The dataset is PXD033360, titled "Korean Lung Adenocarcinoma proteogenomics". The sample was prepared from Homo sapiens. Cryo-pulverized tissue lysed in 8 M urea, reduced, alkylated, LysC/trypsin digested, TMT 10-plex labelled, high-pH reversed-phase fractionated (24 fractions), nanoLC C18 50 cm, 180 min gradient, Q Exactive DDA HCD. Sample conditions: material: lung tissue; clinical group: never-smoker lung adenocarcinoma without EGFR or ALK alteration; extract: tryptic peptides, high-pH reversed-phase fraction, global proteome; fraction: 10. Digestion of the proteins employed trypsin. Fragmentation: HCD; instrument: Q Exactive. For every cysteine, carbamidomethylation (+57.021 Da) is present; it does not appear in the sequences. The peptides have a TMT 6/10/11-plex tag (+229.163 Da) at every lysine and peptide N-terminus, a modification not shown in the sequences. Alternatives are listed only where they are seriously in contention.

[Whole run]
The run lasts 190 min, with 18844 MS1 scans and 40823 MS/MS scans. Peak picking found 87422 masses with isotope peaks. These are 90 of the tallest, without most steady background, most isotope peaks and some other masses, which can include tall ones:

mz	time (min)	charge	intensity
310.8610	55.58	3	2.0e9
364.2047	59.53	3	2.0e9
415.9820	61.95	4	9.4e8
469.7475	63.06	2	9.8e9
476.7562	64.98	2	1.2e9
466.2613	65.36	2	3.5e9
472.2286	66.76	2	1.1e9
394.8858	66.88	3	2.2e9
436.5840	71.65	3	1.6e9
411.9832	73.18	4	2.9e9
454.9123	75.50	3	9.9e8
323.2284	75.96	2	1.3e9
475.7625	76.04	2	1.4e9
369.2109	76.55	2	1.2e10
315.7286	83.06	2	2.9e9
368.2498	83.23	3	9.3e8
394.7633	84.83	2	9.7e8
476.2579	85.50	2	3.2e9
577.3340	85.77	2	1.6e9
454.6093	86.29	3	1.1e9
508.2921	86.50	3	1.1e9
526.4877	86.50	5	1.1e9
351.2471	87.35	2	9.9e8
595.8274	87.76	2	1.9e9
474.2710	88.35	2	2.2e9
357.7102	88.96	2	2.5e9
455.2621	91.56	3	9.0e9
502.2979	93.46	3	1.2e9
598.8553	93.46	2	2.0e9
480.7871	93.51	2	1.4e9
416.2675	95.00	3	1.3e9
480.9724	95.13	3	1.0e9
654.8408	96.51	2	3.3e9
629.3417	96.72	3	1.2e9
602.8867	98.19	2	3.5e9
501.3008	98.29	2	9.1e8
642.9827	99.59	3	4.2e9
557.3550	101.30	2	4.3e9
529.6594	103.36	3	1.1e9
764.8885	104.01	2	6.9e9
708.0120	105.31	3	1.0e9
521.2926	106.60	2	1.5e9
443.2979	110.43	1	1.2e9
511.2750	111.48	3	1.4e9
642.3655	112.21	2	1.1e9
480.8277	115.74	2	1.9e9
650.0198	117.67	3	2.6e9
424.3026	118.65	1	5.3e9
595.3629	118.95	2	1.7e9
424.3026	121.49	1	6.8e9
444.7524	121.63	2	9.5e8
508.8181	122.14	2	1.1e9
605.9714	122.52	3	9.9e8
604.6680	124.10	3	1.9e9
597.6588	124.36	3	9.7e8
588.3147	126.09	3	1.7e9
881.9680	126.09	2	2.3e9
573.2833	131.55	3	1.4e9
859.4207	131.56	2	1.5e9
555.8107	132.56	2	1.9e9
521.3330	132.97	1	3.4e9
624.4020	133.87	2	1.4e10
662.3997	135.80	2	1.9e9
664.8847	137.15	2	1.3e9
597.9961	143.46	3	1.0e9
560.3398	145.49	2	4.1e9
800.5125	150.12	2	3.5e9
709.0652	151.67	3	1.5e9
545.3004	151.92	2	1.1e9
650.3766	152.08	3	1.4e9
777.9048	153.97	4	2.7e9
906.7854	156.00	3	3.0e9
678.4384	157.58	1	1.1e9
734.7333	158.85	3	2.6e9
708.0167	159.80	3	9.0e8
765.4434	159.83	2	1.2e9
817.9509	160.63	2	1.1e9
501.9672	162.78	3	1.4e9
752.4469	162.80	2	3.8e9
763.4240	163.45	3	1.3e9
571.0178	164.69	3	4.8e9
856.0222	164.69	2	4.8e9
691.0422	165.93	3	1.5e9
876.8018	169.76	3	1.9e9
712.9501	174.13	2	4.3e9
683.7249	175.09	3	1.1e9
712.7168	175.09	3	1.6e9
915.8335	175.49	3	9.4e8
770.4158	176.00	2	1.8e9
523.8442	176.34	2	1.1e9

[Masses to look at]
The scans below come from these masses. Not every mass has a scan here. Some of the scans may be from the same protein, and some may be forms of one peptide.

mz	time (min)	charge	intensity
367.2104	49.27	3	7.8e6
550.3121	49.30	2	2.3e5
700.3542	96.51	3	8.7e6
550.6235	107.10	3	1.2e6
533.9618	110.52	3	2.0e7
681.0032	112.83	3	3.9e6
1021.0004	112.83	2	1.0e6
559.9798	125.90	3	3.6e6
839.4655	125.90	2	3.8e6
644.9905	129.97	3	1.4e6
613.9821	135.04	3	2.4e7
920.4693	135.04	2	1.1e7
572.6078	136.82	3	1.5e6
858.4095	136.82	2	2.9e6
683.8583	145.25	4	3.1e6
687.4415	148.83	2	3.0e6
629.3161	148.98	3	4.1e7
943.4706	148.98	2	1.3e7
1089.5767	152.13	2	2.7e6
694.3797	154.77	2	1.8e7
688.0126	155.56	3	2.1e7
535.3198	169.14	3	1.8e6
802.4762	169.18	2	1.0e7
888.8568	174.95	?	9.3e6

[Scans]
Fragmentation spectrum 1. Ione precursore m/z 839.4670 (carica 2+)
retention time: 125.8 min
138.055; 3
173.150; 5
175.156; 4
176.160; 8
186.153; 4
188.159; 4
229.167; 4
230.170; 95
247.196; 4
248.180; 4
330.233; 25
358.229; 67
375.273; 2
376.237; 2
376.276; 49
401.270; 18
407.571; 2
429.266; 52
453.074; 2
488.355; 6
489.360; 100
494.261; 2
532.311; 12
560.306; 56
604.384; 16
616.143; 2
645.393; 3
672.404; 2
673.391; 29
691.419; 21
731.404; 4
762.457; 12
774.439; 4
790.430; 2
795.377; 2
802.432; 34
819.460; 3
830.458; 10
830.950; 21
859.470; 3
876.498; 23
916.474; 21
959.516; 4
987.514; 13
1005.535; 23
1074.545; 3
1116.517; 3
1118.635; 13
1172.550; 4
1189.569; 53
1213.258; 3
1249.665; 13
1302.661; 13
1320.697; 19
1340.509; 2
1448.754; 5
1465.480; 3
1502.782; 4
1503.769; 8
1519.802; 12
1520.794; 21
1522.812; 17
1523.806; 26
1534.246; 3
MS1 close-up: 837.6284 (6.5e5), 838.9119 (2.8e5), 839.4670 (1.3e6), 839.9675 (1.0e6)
Leading candidate: QAMLENASDIK, 99%
What each peak is:
ion	m/z
y2	489.360
intact tag	230.170
b1	358.229
b3	560.306
b9	1189.569
b2	429.266
y1	376.276
b5	802.432
b4	673.391
a1	330.233
y7	1005.535
y6	876.498
b6	916.474
y4	691.419
p-NH3²⁺	830.950
y10	1320.697
a2	401.270
y3	604.384
b10	1302.661
b7	987.514
y8	1118.635
y9	1249.665
a3	532.311
y5	762.457
p-H2O²⁺	830.458
b9-NH3	1172.550
a7	959.516
a5	774.439
a4	645.393
b8	1074.545
y6-NH3	859.470

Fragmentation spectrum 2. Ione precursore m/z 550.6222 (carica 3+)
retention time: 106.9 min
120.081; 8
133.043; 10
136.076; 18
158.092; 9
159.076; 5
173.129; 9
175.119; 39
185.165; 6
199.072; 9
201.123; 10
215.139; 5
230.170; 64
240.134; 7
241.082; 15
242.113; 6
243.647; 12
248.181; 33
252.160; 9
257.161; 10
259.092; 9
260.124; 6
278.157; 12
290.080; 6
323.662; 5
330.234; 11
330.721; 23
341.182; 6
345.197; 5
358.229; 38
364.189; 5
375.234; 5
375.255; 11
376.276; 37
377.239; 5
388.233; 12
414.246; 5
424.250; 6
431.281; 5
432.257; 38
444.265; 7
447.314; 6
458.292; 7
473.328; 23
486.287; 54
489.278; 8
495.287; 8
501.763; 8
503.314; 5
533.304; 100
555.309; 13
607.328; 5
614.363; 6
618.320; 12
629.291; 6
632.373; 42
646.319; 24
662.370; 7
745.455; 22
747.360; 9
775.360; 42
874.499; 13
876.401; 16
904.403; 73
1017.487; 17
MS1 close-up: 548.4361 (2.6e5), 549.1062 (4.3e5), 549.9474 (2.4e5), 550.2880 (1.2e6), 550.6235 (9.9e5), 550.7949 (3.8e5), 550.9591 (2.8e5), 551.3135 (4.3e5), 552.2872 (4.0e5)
Leading candidate: QQCEELVTGTVR via the M+1 peak, 99%
What each peak is:
ion	m/z
y5	533.304
b5	904.403
intact tag	230.170
b2	486.287
y6	632.373
b4	775.360
y1	175.119
b1	358.229
y4	432.257
b3	646.319
y7	745.455
b6	1017.487
internal EE-H2O	241.082
y8	874.499
a3	618.320
a1	330.234
internal VT	201.123
imm C(cam)	133.043
y2-NH3	257.161
y1-NH3	158.092
a4	747.360
internal VT-CO	173.129
internal EE	259.092
a2	458.292
internal TGT-H2O	242.113
internal TGT	260.124
internal CE	290.080
b3-NH3	629.291
y6-H2O	614.363
y3	375.234
internal TG	159.076
y4-H2O	414.246

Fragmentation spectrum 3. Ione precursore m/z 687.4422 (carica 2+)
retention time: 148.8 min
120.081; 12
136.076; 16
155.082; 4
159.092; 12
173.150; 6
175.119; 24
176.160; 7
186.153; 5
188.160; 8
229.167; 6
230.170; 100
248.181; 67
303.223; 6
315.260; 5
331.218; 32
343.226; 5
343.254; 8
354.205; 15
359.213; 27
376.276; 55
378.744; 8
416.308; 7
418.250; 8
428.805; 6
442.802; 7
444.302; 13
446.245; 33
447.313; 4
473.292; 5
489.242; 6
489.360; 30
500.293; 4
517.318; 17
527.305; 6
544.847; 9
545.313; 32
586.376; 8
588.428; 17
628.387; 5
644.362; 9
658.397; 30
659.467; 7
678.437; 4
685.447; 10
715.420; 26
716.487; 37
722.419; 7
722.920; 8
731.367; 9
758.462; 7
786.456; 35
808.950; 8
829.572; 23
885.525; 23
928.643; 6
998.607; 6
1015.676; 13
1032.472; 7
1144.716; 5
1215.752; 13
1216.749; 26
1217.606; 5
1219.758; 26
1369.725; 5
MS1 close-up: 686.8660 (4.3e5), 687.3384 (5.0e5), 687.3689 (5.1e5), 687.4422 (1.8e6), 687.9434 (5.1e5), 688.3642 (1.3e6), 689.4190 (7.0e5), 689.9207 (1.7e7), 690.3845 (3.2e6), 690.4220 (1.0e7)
Leading candidate: ESVLGAVLK, 99%
What each peak is:
ion	m/z
intact tag	230.170
y1	376.276
y5	716.487
b6	786.456
b2	446.245
a1	331.218
b3	545.313
b4	658.397
y2	489.360
b1	359.213
b5	715.420
y6	829.572
b7	885.525
a3	517.318
y3	588.428
y8	1015.676
a2	418.250
y4	659.467
a6	758.462
b8	998.607
y7	928.643
b3-H2O	527.305
p-H2O²⁺	678.437

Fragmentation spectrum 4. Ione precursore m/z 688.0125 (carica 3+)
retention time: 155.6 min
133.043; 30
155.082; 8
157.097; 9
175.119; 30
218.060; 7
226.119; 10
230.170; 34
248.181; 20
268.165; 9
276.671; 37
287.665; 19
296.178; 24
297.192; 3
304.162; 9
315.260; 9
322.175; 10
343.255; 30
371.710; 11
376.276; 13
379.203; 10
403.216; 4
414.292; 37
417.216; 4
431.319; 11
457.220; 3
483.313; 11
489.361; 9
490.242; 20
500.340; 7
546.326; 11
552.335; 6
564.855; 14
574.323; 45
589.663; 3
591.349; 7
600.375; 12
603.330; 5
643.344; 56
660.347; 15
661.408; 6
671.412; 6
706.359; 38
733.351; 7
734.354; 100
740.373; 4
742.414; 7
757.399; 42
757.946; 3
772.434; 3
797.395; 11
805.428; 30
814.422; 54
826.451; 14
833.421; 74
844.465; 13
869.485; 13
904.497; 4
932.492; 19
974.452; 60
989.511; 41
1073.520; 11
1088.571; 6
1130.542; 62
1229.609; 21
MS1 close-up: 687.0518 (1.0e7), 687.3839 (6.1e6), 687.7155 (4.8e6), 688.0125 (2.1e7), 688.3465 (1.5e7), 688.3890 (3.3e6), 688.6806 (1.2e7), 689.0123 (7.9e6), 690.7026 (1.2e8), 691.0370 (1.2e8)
Leading candidate: LACCVVGVCGPGLWER, 99%
What each peak is:
ion	m/z
b4	734.354
b5	833.421
y10	1130.542
y8	974.452
y7	814.422
b3	574.323
y6	757.399
b7	989.511
a4	706.359
b2	414.292
intact tag	230.170
a5	805.428
y1	175.119
b1	343.255
imm C(cam)	133.043
y11	1229.609
y3	490.242
b6	932.492
y5	660.347
a3	546.326
y9	1073.520
y7-NH3	797.395
y6²⁺	379.203
internal VG	157.097
a1	315.260
internal PGL	268.165
y2	304.162
internal GP	155.082
internal CG	218.060
b8	1088.571
y4	603.330
y6-NH3	740.373
a6	904.497

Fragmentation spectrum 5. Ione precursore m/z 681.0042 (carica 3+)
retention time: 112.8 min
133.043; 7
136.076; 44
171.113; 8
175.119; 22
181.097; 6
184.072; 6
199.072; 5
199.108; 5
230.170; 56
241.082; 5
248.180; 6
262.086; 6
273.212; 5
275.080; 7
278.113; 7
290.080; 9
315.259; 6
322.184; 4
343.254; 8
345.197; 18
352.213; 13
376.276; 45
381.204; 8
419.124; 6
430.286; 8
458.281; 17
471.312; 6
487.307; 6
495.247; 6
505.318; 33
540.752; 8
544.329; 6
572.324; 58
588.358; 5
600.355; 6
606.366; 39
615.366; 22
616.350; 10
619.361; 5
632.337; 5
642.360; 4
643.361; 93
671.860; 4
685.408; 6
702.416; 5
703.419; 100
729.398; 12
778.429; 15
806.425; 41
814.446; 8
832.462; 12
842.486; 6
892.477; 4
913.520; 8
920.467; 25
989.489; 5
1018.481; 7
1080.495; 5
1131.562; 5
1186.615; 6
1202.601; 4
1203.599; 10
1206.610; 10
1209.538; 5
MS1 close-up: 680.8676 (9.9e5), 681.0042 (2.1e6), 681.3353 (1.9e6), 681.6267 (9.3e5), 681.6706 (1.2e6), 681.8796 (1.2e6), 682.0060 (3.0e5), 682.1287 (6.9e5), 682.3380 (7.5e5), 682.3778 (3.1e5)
Leading candidate: DINAYNCEEPTEK, 99%
What each peak is:
ion	m/z
y4	703.419
b4	643.361
b3	572.324
intact tag	230.170
y1	376.276
imm Y	136.076
b5	806.425
y3	606.366
y2	505.318
b6	920.467
a4	615.366
b1	345.197
b2	458.281
a5	778.429
y4²⁺	352.213
y5	832.462
internal CE	290.080
y5-H2O	814.446
internal PT-CO	171.113
a2	430.286
imm C(cam)	133.043
internal NC	275.080
internal YN	278.113
y2-H2O	487.307
internal CE-CO	262.086
internal PT-H2O	181.097
a3	544.329
internal CEE	419.124
y4-H2O	685.408
internal PT	199.108
b8	1209.538
y3-H2O	588.358
b7	1080.495
a6	892.477

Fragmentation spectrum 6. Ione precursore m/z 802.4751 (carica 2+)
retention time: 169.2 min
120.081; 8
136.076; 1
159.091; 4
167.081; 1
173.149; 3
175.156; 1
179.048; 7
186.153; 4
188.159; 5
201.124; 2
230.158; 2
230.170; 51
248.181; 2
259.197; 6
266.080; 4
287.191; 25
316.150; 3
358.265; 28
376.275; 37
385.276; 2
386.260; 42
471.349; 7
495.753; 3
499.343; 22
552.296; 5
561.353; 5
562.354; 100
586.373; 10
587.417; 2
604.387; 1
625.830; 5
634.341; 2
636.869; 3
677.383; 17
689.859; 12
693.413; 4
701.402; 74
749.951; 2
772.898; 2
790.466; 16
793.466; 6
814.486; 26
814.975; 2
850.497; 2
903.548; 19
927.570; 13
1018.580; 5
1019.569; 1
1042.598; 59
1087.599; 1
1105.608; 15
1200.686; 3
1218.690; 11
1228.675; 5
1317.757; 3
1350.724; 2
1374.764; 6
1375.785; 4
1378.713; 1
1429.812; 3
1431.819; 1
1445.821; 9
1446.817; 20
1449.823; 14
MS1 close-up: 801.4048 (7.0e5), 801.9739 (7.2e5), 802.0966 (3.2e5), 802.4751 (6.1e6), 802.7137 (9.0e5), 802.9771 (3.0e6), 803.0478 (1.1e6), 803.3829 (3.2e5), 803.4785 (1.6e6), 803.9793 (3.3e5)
Leading candidate: GVISDILDWK, 99%
What each peak is:
ion	m/z
y2	562.354
b5	701.402
b8	1042.598
intact tag	230.170
b2	386.260
y1	376.275
a2	358.265
b6	814.486
b1	287.191
b3	499.343
y5	903.548
y3	677.383
y4	790.466
y7	1105.608
b7	927.570
y8	1218.690
b4	586.373
a3	471.349
p-H2O²⁺	793.466
a1	259.197
y6	1018.580
b9	1228.675
imm W	159.091
internal ISD	316.150
y9	1317.757
y8-H2O	1200.686
internal IS	201.124
y7-H2O	1087.599

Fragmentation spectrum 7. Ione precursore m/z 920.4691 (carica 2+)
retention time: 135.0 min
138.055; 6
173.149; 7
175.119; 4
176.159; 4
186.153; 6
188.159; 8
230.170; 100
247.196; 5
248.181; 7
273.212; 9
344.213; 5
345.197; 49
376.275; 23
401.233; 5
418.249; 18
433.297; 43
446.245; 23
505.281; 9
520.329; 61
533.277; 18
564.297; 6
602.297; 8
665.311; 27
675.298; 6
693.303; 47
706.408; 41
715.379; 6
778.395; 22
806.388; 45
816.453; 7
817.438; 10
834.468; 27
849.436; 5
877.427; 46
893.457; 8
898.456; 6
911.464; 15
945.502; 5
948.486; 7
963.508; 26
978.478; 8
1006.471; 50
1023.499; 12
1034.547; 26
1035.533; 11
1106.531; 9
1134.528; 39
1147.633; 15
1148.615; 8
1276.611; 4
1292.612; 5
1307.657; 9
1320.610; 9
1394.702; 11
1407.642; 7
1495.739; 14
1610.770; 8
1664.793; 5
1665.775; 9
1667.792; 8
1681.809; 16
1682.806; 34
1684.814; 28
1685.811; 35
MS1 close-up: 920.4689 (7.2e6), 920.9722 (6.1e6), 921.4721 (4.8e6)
Leading candidate: DTSCLAEQWSGK, 99%
What each peak is:
ion	m/z
intact tag	230.170
y3	520.329
b7	1006.471
b1	345.197
b4	693.303
b6	877.427
b5	806.388
y2	433.297
y4	706.408
b8	1134.528
y5	834.468
a4	665.311
y7	1034.547
y6	963.508
b2	446.245
y1	376.275
a5	778.395
b3	533.277
a2	418.249
p-H2O²⁺	911.464
y8	1147.633
y11	1495.739
y10	1394.702
y5-NH3	817.438
a3	505.281
y9	1307.657
a8	1106.531
b9	1320.610
a7	978.478
y5-H2O	816.453
b10	1407.642
b4-H2O	675.298
a9	1292.612
y6-H2O	945.502
a6	849.436

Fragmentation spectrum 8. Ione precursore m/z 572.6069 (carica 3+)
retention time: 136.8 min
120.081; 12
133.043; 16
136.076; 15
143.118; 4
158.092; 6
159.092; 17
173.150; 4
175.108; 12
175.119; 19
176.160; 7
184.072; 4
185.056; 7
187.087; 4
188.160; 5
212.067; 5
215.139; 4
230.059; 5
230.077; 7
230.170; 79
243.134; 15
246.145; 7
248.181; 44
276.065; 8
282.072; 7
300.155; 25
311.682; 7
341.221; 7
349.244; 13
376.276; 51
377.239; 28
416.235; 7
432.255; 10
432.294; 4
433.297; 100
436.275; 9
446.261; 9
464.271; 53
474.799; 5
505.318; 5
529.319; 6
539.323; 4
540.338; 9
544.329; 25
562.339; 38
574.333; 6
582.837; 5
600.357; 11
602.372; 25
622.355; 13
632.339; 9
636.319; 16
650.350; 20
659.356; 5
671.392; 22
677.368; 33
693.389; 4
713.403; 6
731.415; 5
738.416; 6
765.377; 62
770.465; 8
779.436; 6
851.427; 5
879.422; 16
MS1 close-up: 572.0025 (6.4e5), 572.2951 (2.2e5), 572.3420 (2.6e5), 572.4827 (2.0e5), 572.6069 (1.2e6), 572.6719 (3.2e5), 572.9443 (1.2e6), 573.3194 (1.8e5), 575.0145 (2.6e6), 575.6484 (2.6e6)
Leading candidate: FSWDNCDEGK, 99%
What each peak is:
ion	m/z
y2	433.297
intact tag	230.170
b4	765.377
b2	464.271
y1	376.276
y3	562.339
y4	677.368
b1	377.239
y3-H2O	544.329
b3	650.350
imm W	159.092
b5	879.422
imm C(cam)	133.043
a1	349.244
a3	622.355
imm F	120.081
a2	436.275
b2-H2O	446.261
b3-H2O	632.339
internal CD	276.065
internal DN	230.077
a5	851.427
y4-H2O	659.356

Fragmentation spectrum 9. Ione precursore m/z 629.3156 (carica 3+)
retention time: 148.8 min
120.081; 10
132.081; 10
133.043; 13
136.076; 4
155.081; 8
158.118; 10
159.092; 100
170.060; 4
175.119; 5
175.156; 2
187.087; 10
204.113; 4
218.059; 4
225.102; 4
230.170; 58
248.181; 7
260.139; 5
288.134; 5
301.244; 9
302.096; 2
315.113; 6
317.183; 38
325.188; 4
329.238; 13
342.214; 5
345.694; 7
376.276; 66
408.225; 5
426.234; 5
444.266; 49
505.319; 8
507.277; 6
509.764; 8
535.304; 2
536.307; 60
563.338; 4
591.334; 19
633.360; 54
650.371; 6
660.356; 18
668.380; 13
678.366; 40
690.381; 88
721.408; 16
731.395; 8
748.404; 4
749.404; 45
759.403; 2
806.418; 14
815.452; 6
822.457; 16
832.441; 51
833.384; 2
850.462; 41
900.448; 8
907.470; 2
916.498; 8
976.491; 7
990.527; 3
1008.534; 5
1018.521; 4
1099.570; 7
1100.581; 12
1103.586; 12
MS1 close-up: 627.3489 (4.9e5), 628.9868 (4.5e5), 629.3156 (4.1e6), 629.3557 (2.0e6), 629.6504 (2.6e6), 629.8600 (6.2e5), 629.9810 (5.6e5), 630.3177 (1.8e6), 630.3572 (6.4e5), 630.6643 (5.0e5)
Leading candidate: VDFSATWCGPCK, 99%
What each peak is:
ion	m/z
imm W	159.092
y4	690.381
y1	376.276
y2	536.307
intact tag	230.170
y3	633.360
b6-H2O	832.441
b2	444.266
b5	749.404
b4	678.366
y3²⁺	317.183
b3	591.334
b4-H2O	660.356
a5	721.408
b1	329.238
imm C(cam)	133.043
imm F	120.081
a1	301.244
internal GP	155.081
b5-H2O	731.395
y4²⁺	345.694
a4	650.371
internal CGP	315.113
internal TW	288.134
internal TW-CO	260.139
a3	563.338
b7-H2O	1018.521
internal CG	218.059
y5-NH3	833.384

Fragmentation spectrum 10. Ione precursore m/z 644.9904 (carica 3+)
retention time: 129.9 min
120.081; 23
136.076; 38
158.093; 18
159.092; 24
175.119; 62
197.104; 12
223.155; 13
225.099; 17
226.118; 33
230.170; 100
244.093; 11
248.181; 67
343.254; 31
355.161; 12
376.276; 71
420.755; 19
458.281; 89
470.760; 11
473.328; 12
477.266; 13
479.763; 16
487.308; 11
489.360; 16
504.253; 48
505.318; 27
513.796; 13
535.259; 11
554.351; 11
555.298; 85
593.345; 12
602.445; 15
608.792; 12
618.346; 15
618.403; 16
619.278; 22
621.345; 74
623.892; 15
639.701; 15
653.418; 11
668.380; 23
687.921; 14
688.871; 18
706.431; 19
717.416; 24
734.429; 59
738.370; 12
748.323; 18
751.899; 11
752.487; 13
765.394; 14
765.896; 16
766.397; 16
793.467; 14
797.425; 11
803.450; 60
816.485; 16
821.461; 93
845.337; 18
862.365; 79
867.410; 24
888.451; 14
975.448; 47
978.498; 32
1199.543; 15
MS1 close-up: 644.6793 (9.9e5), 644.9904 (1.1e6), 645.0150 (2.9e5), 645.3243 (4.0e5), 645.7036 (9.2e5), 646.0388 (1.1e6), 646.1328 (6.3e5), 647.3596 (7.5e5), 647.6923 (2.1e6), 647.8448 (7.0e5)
Leading candidate: IDYLSHLNEDNNTR, 99%
What each peak is:
ion	m/z
intact tag	230.170
b5	821.461
b2	458.281
y7	862.365
b3	621.345
y1	175.119
b5-H2O	803.450
b4	734.429
y4	504.253
y8	975.448
imm Y	136.076
b1	343.254
y5	619.278
a4	706.431
y6	748.323
y1-NH3	158.093
y7-NH3	845.337
internal SH	225.099
b6²⁺	479.763
y10	1199.543
a5	793.467
a3	593.345
internal SH-CO	197.104
internal NE	244.093
b6-H2O²⁺	470.760

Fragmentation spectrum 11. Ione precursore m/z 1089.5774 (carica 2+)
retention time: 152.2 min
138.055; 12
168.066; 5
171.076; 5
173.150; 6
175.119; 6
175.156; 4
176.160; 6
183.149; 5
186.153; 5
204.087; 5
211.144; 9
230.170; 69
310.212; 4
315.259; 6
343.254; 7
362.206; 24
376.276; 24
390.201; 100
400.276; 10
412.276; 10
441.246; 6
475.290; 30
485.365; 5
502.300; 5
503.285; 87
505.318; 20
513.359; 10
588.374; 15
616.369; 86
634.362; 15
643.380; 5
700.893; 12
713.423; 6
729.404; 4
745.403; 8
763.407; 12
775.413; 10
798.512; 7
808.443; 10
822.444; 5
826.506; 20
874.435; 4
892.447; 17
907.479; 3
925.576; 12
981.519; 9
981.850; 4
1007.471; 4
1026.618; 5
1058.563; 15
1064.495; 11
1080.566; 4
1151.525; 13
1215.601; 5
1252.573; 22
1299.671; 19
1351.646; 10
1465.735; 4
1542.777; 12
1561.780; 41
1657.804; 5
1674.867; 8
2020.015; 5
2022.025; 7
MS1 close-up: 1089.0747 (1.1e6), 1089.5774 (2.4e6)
Leading candidate: CILPLVTSGDEEEEK via the M+1 peak, 99%
What each peak is:
ion	m/z
b1	390.201
b2	503.285
b3	616.369
intact tag	230.170
y12	1561.780
a2	475.290
a1	362.206
y1	376.276
y9	1252.573
b5	826.506
y2	505.318
y5	892.447
y3	634.362
a3	588.374
y8	1151.525
b6	925.576
y4	763.407
y7	1064.495
y10	1351.646
internal LP	211.144
y13	1674.867
a5	798.512
b4	713.423
internal LP-CO	183.149
b7	1026.618
y5-H2O	874.435
y6	1007.471
internal PLV	310.212
p-NH3²⁺	1080.566

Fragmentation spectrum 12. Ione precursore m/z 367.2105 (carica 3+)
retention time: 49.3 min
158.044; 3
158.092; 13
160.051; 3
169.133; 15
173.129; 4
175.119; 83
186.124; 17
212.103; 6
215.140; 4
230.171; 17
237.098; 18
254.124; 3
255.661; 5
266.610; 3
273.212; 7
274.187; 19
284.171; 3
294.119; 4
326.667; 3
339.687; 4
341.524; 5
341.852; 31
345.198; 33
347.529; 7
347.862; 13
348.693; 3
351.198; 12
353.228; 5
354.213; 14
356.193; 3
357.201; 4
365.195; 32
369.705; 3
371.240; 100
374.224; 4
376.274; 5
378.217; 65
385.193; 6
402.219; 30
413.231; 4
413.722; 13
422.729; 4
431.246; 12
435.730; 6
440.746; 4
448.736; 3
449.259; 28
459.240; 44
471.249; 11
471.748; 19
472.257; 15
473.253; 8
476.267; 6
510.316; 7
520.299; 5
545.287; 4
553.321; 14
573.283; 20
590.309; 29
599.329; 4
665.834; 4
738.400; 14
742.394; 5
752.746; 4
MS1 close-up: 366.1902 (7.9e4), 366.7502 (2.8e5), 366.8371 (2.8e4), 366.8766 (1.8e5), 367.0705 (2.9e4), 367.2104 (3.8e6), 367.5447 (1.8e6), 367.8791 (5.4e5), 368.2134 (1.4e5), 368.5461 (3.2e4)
Leading candidate: DGGNRPVR, 99%
What each peak is:
ion	m/z
y3	371.240
y1	175.119
y7²⁺	378.217
b3	459.240
b1	345.198
b5²⁺	365.195
b2	402.219
b4	573.283
y2	274.187
intact tag	230.171
y3²⁺	186.124
y3-NH3	354.213
y7-NH3	738.400
b6²⁺	413.722
y1-NH3	158.092
a3	431.246
y4-NH3	510.316
internal GGNR	385.193
y4-NH3²⁺	255.661
y3-H2O	353.228
a2	374.224
a4	545.287
y7-NH3²⁺	369.705
b5-H2O²⁺	356.193

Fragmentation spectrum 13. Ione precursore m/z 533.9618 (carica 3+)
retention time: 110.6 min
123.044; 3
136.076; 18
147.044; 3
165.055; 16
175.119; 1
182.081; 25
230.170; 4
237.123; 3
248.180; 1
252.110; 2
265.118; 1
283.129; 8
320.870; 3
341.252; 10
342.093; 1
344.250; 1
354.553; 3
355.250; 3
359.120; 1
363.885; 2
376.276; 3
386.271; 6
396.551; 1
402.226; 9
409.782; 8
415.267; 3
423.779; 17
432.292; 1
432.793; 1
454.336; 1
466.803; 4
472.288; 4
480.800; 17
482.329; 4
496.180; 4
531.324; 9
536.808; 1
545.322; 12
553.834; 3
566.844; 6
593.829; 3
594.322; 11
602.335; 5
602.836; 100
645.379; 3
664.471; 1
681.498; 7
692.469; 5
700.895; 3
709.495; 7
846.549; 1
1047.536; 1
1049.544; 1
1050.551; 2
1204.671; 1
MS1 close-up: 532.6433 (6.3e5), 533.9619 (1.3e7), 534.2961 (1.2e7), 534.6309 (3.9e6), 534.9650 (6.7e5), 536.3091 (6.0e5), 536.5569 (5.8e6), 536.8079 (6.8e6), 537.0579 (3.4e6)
Leading candidate: RIPIHNEDITY, 99%
What each peak is:
ion	m/z
b8²⁺	602.836
y1	182.081
imm Y	136.076
b5²⁺	423.779
b6²⁺	480.800
b7²⁺	545.322
b8-NH3²⁺	594.322
y2	283.129
a4	681.498
b4	709.495
b1	386.271
b4-NH3	692.469
internal HNED	496.180
intact tag	230.170
b6-NH3²⁺	472.288
b2-NH3	482.329
b8-H2O²⁺	593.829
b5-NH3²⁺	415.267
b4²⁺	355.250
b10-H2O²⁺	700.895
internal HN	252.110
b5	846.549
y2-H2O	265.118
internal NED	359.120
b8	1204.671
b7-NH3²⁺	536.808

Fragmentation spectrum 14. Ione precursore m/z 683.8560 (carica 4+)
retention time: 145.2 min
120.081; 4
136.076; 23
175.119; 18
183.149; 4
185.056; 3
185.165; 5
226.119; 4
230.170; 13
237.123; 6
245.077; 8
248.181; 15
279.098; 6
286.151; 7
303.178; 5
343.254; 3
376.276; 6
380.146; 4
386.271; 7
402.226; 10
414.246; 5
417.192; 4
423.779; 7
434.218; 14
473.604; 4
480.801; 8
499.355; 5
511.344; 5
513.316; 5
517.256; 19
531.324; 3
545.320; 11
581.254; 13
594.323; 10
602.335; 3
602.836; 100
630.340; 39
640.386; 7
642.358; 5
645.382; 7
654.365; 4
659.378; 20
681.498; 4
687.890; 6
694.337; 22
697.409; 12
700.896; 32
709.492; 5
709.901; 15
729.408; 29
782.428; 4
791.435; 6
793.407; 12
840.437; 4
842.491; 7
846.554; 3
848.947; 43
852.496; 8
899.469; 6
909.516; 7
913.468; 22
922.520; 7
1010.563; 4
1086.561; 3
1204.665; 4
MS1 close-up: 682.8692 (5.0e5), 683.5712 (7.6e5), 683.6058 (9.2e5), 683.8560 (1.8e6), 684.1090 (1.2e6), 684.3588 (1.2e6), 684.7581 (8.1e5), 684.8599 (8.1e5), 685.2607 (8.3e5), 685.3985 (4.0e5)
Leading candidate: RIPIHNEDITYDELVLM(ox)MQR via the M+1 peak, 98%
What each peak is:
ion	m/z
b8²⁺	602.836
b12²⁺	848.947
y5-CH4SO	630.340
b10-H2O²⁺	700.896
y6-CH4SO	729.408
imm Y	136.076
y5	694.337
b13²⁺	913.468
b9²⁺	659.378
y4-CH4SO	517.256
y1	175.119
b10²⁺	709.901
y3	434.218
intact tag	230.170
y4	581.254
y6	793.407
b7²⁺	545.320
b8³⁺	402.226
b8-NH3²⁺	594.323
internal ED	245.077
b6²⁺	480.801
b1	386.271
b5²⁺	423.779
y2-NH3	286.151
y7-CH4SO	842.491
internal YD	279.098
b11²⁺	791.435
y2	303.178
b4	709.492
b2	499.355
internal TYD	380.146
b8	1204.665
b11-H2O²⁺	782.428
b10³⁺	473.604
a4	681.498
y3-NH3	417.192
b12-NH3²⁺	840.437
y9-CH4SO	1086.561
b5	846.554

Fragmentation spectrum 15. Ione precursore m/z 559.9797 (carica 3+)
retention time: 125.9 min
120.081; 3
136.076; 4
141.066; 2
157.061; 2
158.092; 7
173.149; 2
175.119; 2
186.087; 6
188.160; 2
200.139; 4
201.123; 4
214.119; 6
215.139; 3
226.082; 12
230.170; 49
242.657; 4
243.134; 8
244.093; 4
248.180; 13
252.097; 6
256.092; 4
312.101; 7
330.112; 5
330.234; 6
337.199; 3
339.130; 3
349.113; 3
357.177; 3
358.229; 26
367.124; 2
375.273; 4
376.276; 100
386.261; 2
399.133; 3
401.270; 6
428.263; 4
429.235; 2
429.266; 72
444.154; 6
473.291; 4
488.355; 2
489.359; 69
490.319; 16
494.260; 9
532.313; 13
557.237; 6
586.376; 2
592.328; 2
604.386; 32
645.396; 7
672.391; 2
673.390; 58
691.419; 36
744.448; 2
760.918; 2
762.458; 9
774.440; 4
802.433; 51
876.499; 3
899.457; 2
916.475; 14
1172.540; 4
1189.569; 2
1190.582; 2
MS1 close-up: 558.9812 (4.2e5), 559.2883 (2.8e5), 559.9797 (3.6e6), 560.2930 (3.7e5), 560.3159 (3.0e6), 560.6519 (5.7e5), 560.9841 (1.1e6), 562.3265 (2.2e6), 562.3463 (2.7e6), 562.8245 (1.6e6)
The same neutral mass as scan 1, in a different charge state and at about the same time. The peaks in common include that scan's b6, b9, y1, y2, y3, y4, y5 and y6.
Leading candidate: QAMLENASDIK, 99%
What each peak is:
ion	m/z
y1	376.276
b2	429.266
y2	489.359
b4	673.390
b5	802.433
intact tag	230.170
y4	691.419
y3	604.386
b1	358.229
b6	916.475
a3	532.313
internal EN-H2O	226.082
y5	762.458
internal LE	243.134
internal NA-CO	158.092
a4	645.396
a1	330.234
internal NA	186.087
a2	401.270
a5	774.440
b9-NH3	1172.540
internal EN	244.093
internal LE-CO	215.139
y6	876.499
internal LEN	357.177
b6-NH3	899.457
b9+i	1190.582
y3-H2O	586.376
b9	1189.569
y5-H2O	744.448

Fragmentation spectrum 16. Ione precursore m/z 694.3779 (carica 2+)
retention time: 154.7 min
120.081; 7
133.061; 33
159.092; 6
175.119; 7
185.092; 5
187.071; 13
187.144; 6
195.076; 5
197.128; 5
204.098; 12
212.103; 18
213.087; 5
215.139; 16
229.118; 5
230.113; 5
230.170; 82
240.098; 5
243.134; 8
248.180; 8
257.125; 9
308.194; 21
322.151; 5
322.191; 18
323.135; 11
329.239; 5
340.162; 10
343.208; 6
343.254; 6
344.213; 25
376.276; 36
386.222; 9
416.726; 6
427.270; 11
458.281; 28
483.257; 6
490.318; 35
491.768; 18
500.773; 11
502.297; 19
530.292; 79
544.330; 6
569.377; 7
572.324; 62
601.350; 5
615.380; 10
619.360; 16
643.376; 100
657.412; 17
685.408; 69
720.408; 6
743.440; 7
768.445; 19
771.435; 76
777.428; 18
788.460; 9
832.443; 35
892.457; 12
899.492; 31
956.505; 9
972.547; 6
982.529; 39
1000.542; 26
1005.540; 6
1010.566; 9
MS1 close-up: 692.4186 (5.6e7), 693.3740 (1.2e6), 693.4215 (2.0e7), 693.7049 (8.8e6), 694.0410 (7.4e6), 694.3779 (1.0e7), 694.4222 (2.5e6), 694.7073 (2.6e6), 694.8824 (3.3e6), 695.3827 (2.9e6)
Leading candidate: NWIQQTIAAN, 99%
What each peak is:
ion	m/z
b3	643.376
intact tag	230.170
b2	530.292
b4	771.435
b6-H2O	982.529
y1	133.061
b5	899.492
b6	1000.542
b1	344.213
a2	502.297
y2-NH3	187.071
y2	204.098
a3	615.380
y3-H2O	257.125
a4	743.440
imm W	159.092
a6	972.547

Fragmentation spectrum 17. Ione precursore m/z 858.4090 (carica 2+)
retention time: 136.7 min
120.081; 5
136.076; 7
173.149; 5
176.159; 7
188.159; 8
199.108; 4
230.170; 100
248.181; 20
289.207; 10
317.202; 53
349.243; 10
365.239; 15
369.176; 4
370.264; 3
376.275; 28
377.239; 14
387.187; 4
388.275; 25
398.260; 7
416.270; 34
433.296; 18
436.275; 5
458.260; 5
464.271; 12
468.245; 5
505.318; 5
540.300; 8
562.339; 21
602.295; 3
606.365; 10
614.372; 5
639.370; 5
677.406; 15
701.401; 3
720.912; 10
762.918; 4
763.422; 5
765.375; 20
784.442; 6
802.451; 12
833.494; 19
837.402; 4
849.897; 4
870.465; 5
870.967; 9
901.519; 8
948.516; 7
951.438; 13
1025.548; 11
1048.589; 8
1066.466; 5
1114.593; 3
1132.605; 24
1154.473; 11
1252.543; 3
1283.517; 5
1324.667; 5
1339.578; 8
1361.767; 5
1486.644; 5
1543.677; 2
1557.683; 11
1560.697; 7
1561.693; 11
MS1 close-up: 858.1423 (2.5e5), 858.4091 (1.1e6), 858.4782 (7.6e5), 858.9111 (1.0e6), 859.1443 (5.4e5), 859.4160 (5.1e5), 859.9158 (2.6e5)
The same neutral mass as scan 8, in a different charge state and at about the same time. The peaks in common include that scan's b1, b2, b4, y1, y2 and y3.
Leading candidate: FSWDNCDEGK, 99%
What each peak is:
ion	m/z
intact tag	230.170
y2-NH3	416.270
y1	376.275
y3	562.339
b4	765.375
y2	433.296
b1	377.239
y6	951.438
b2	464.271
b7	1154.473
a1	349.243
y9	1339.578
a2	436.275
b8	1283.517
y7	1066.466
imm F	120.081
y5	837.402
p-NH3²⁺	849.897
y8	1252.543

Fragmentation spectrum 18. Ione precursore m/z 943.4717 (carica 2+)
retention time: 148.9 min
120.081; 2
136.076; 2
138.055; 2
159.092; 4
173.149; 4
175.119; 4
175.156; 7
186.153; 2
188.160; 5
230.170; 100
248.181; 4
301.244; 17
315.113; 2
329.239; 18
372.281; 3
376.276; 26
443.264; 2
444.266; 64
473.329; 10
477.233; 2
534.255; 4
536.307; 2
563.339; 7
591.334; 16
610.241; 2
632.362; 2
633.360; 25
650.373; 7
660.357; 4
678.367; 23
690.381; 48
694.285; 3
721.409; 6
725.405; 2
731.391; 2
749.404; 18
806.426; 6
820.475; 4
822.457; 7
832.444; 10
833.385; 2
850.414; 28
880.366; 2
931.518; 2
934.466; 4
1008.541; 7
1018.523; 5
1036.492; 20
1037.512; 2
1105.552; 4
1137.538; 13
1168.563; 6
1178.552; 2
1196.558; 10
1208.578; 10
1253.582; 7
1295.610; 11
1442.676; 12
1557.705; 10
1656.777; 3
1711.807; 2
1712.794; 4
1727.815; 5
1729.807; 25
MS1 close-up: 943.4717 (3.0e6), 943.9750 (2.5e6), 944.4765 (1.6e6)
The same neutral mass as scan 9, in a different charge state and at about the same time. Shared peaks include that scan's b2, b3, b4, b5, y1, y2, y3 and y4.
Leading candidate: VDFSATWCGPCK, 99%
What each peak is:
ion	m/z
intact tag	230.170
b2	444.266
y4	690.381
y5	850.414
y1	376.276
y3	633.360
b4	678.367
y6	1036.492
b1	329.239
b5	749.404
a1	301.244
b3	591.334
y7	1137.538
y10	1442.676
y9	1295.610
b8	1196.558
y8	1208.578
y11	1557.705
b6-H2O	832.444
b9	1253.582
a4	650.373
a3	563.339
a5	721.409
a8	1168.563
b7-H2O	1018.523
p-H2O²⁺	934.466
imm W	159.092
b4-H2O	660.357
y5-NH3	833.385
b5-H2O	731.391
internal CGP	315.113
b8-H2O	1178.552
y2	536.307
imm F	120.081

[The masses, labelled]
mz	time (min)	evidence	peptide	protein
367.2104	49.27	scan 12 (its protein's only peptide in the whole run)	DGGNRPVR	SEPTIN1 (rests on one peptide)
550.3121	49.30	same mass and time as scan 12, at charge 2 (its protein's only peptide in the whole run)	DGGNRPVR	SEPTIN1 (rests on one peptide)
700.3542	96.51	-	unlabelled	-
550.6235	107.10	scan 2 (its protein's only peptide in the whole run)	QQCEELVTGTVR via the M+1 peak	SNX4 (rests on one peptide)
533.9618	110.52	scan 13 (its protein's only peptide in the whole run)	RIPIHNEDITY	TFG (rests on one peptide)
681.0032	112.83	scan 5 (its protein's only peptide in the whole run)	DINAYNCEEPTEK	PRDX6 (rests on one peptide)
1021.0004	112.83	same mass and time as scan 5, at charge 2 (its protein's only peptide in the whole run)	DINAYNCEEPTEK	PRDX6 (rests on one peptide)
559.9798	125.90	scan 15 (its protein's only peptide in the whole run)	QAMLENASDIK	ABCF1 (rests on one peptide)
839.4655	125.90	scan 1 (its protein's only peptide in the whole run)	QAMLENASDIK	ABCF1 (rests on one peptide)
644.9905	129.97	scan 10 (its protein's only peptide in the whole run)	IDYLSHLNEDNNTR	CSTF3 (rests on one peptide)
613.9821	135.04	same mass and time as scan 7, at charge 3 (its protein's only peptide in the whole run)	DTSCLAEQWSGK	CNPY3 (rests on one peptide)
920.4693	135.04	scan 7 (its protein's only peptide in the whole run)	DTSCLAEQWSGK	CNPY3 (rests on one peptide)
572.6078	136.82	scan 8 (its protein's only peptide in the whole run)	FSWDNCDEGK	GM2A (rests on one peptide)
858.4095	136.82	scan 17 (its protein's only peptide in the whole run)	FSWDNCDEGK	GM2A (rests on one peptide)
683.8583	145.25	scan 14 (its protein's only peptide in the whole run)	RIPIHNEDITYDELVLM(ox)MQR via the M+1 peak	TFG (rests on one peptide)
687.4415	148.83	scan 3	ESVLGAVLK	DOCK6
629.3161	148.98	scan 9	VDFSATWCGPCK	TXN
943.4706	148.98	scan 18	VDFSATWCGPCK	TXN
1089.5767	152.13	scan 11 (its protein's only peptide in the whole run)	CILPLVTSGDEEEEK via the M+1 peak	ERLEC1 (rests on one peptide)
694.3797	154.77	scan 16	NWIQQTIAAN	Trypsin (P00761) of Sus scrofa, a contaminant
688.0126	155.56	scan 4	LACCVVGVCGPGLWER	SOD3
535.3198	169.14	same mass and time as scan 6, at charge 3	GVISDILDWK	ACACA
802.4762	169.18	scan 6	GVISDILDWK	ACACA
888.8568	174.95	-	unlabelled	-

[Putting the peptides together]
- Scans 13 and 14: 2 peptides of Protein TFG (TFG, Q92734). These scans cover residues 23-42 of its 400 residues.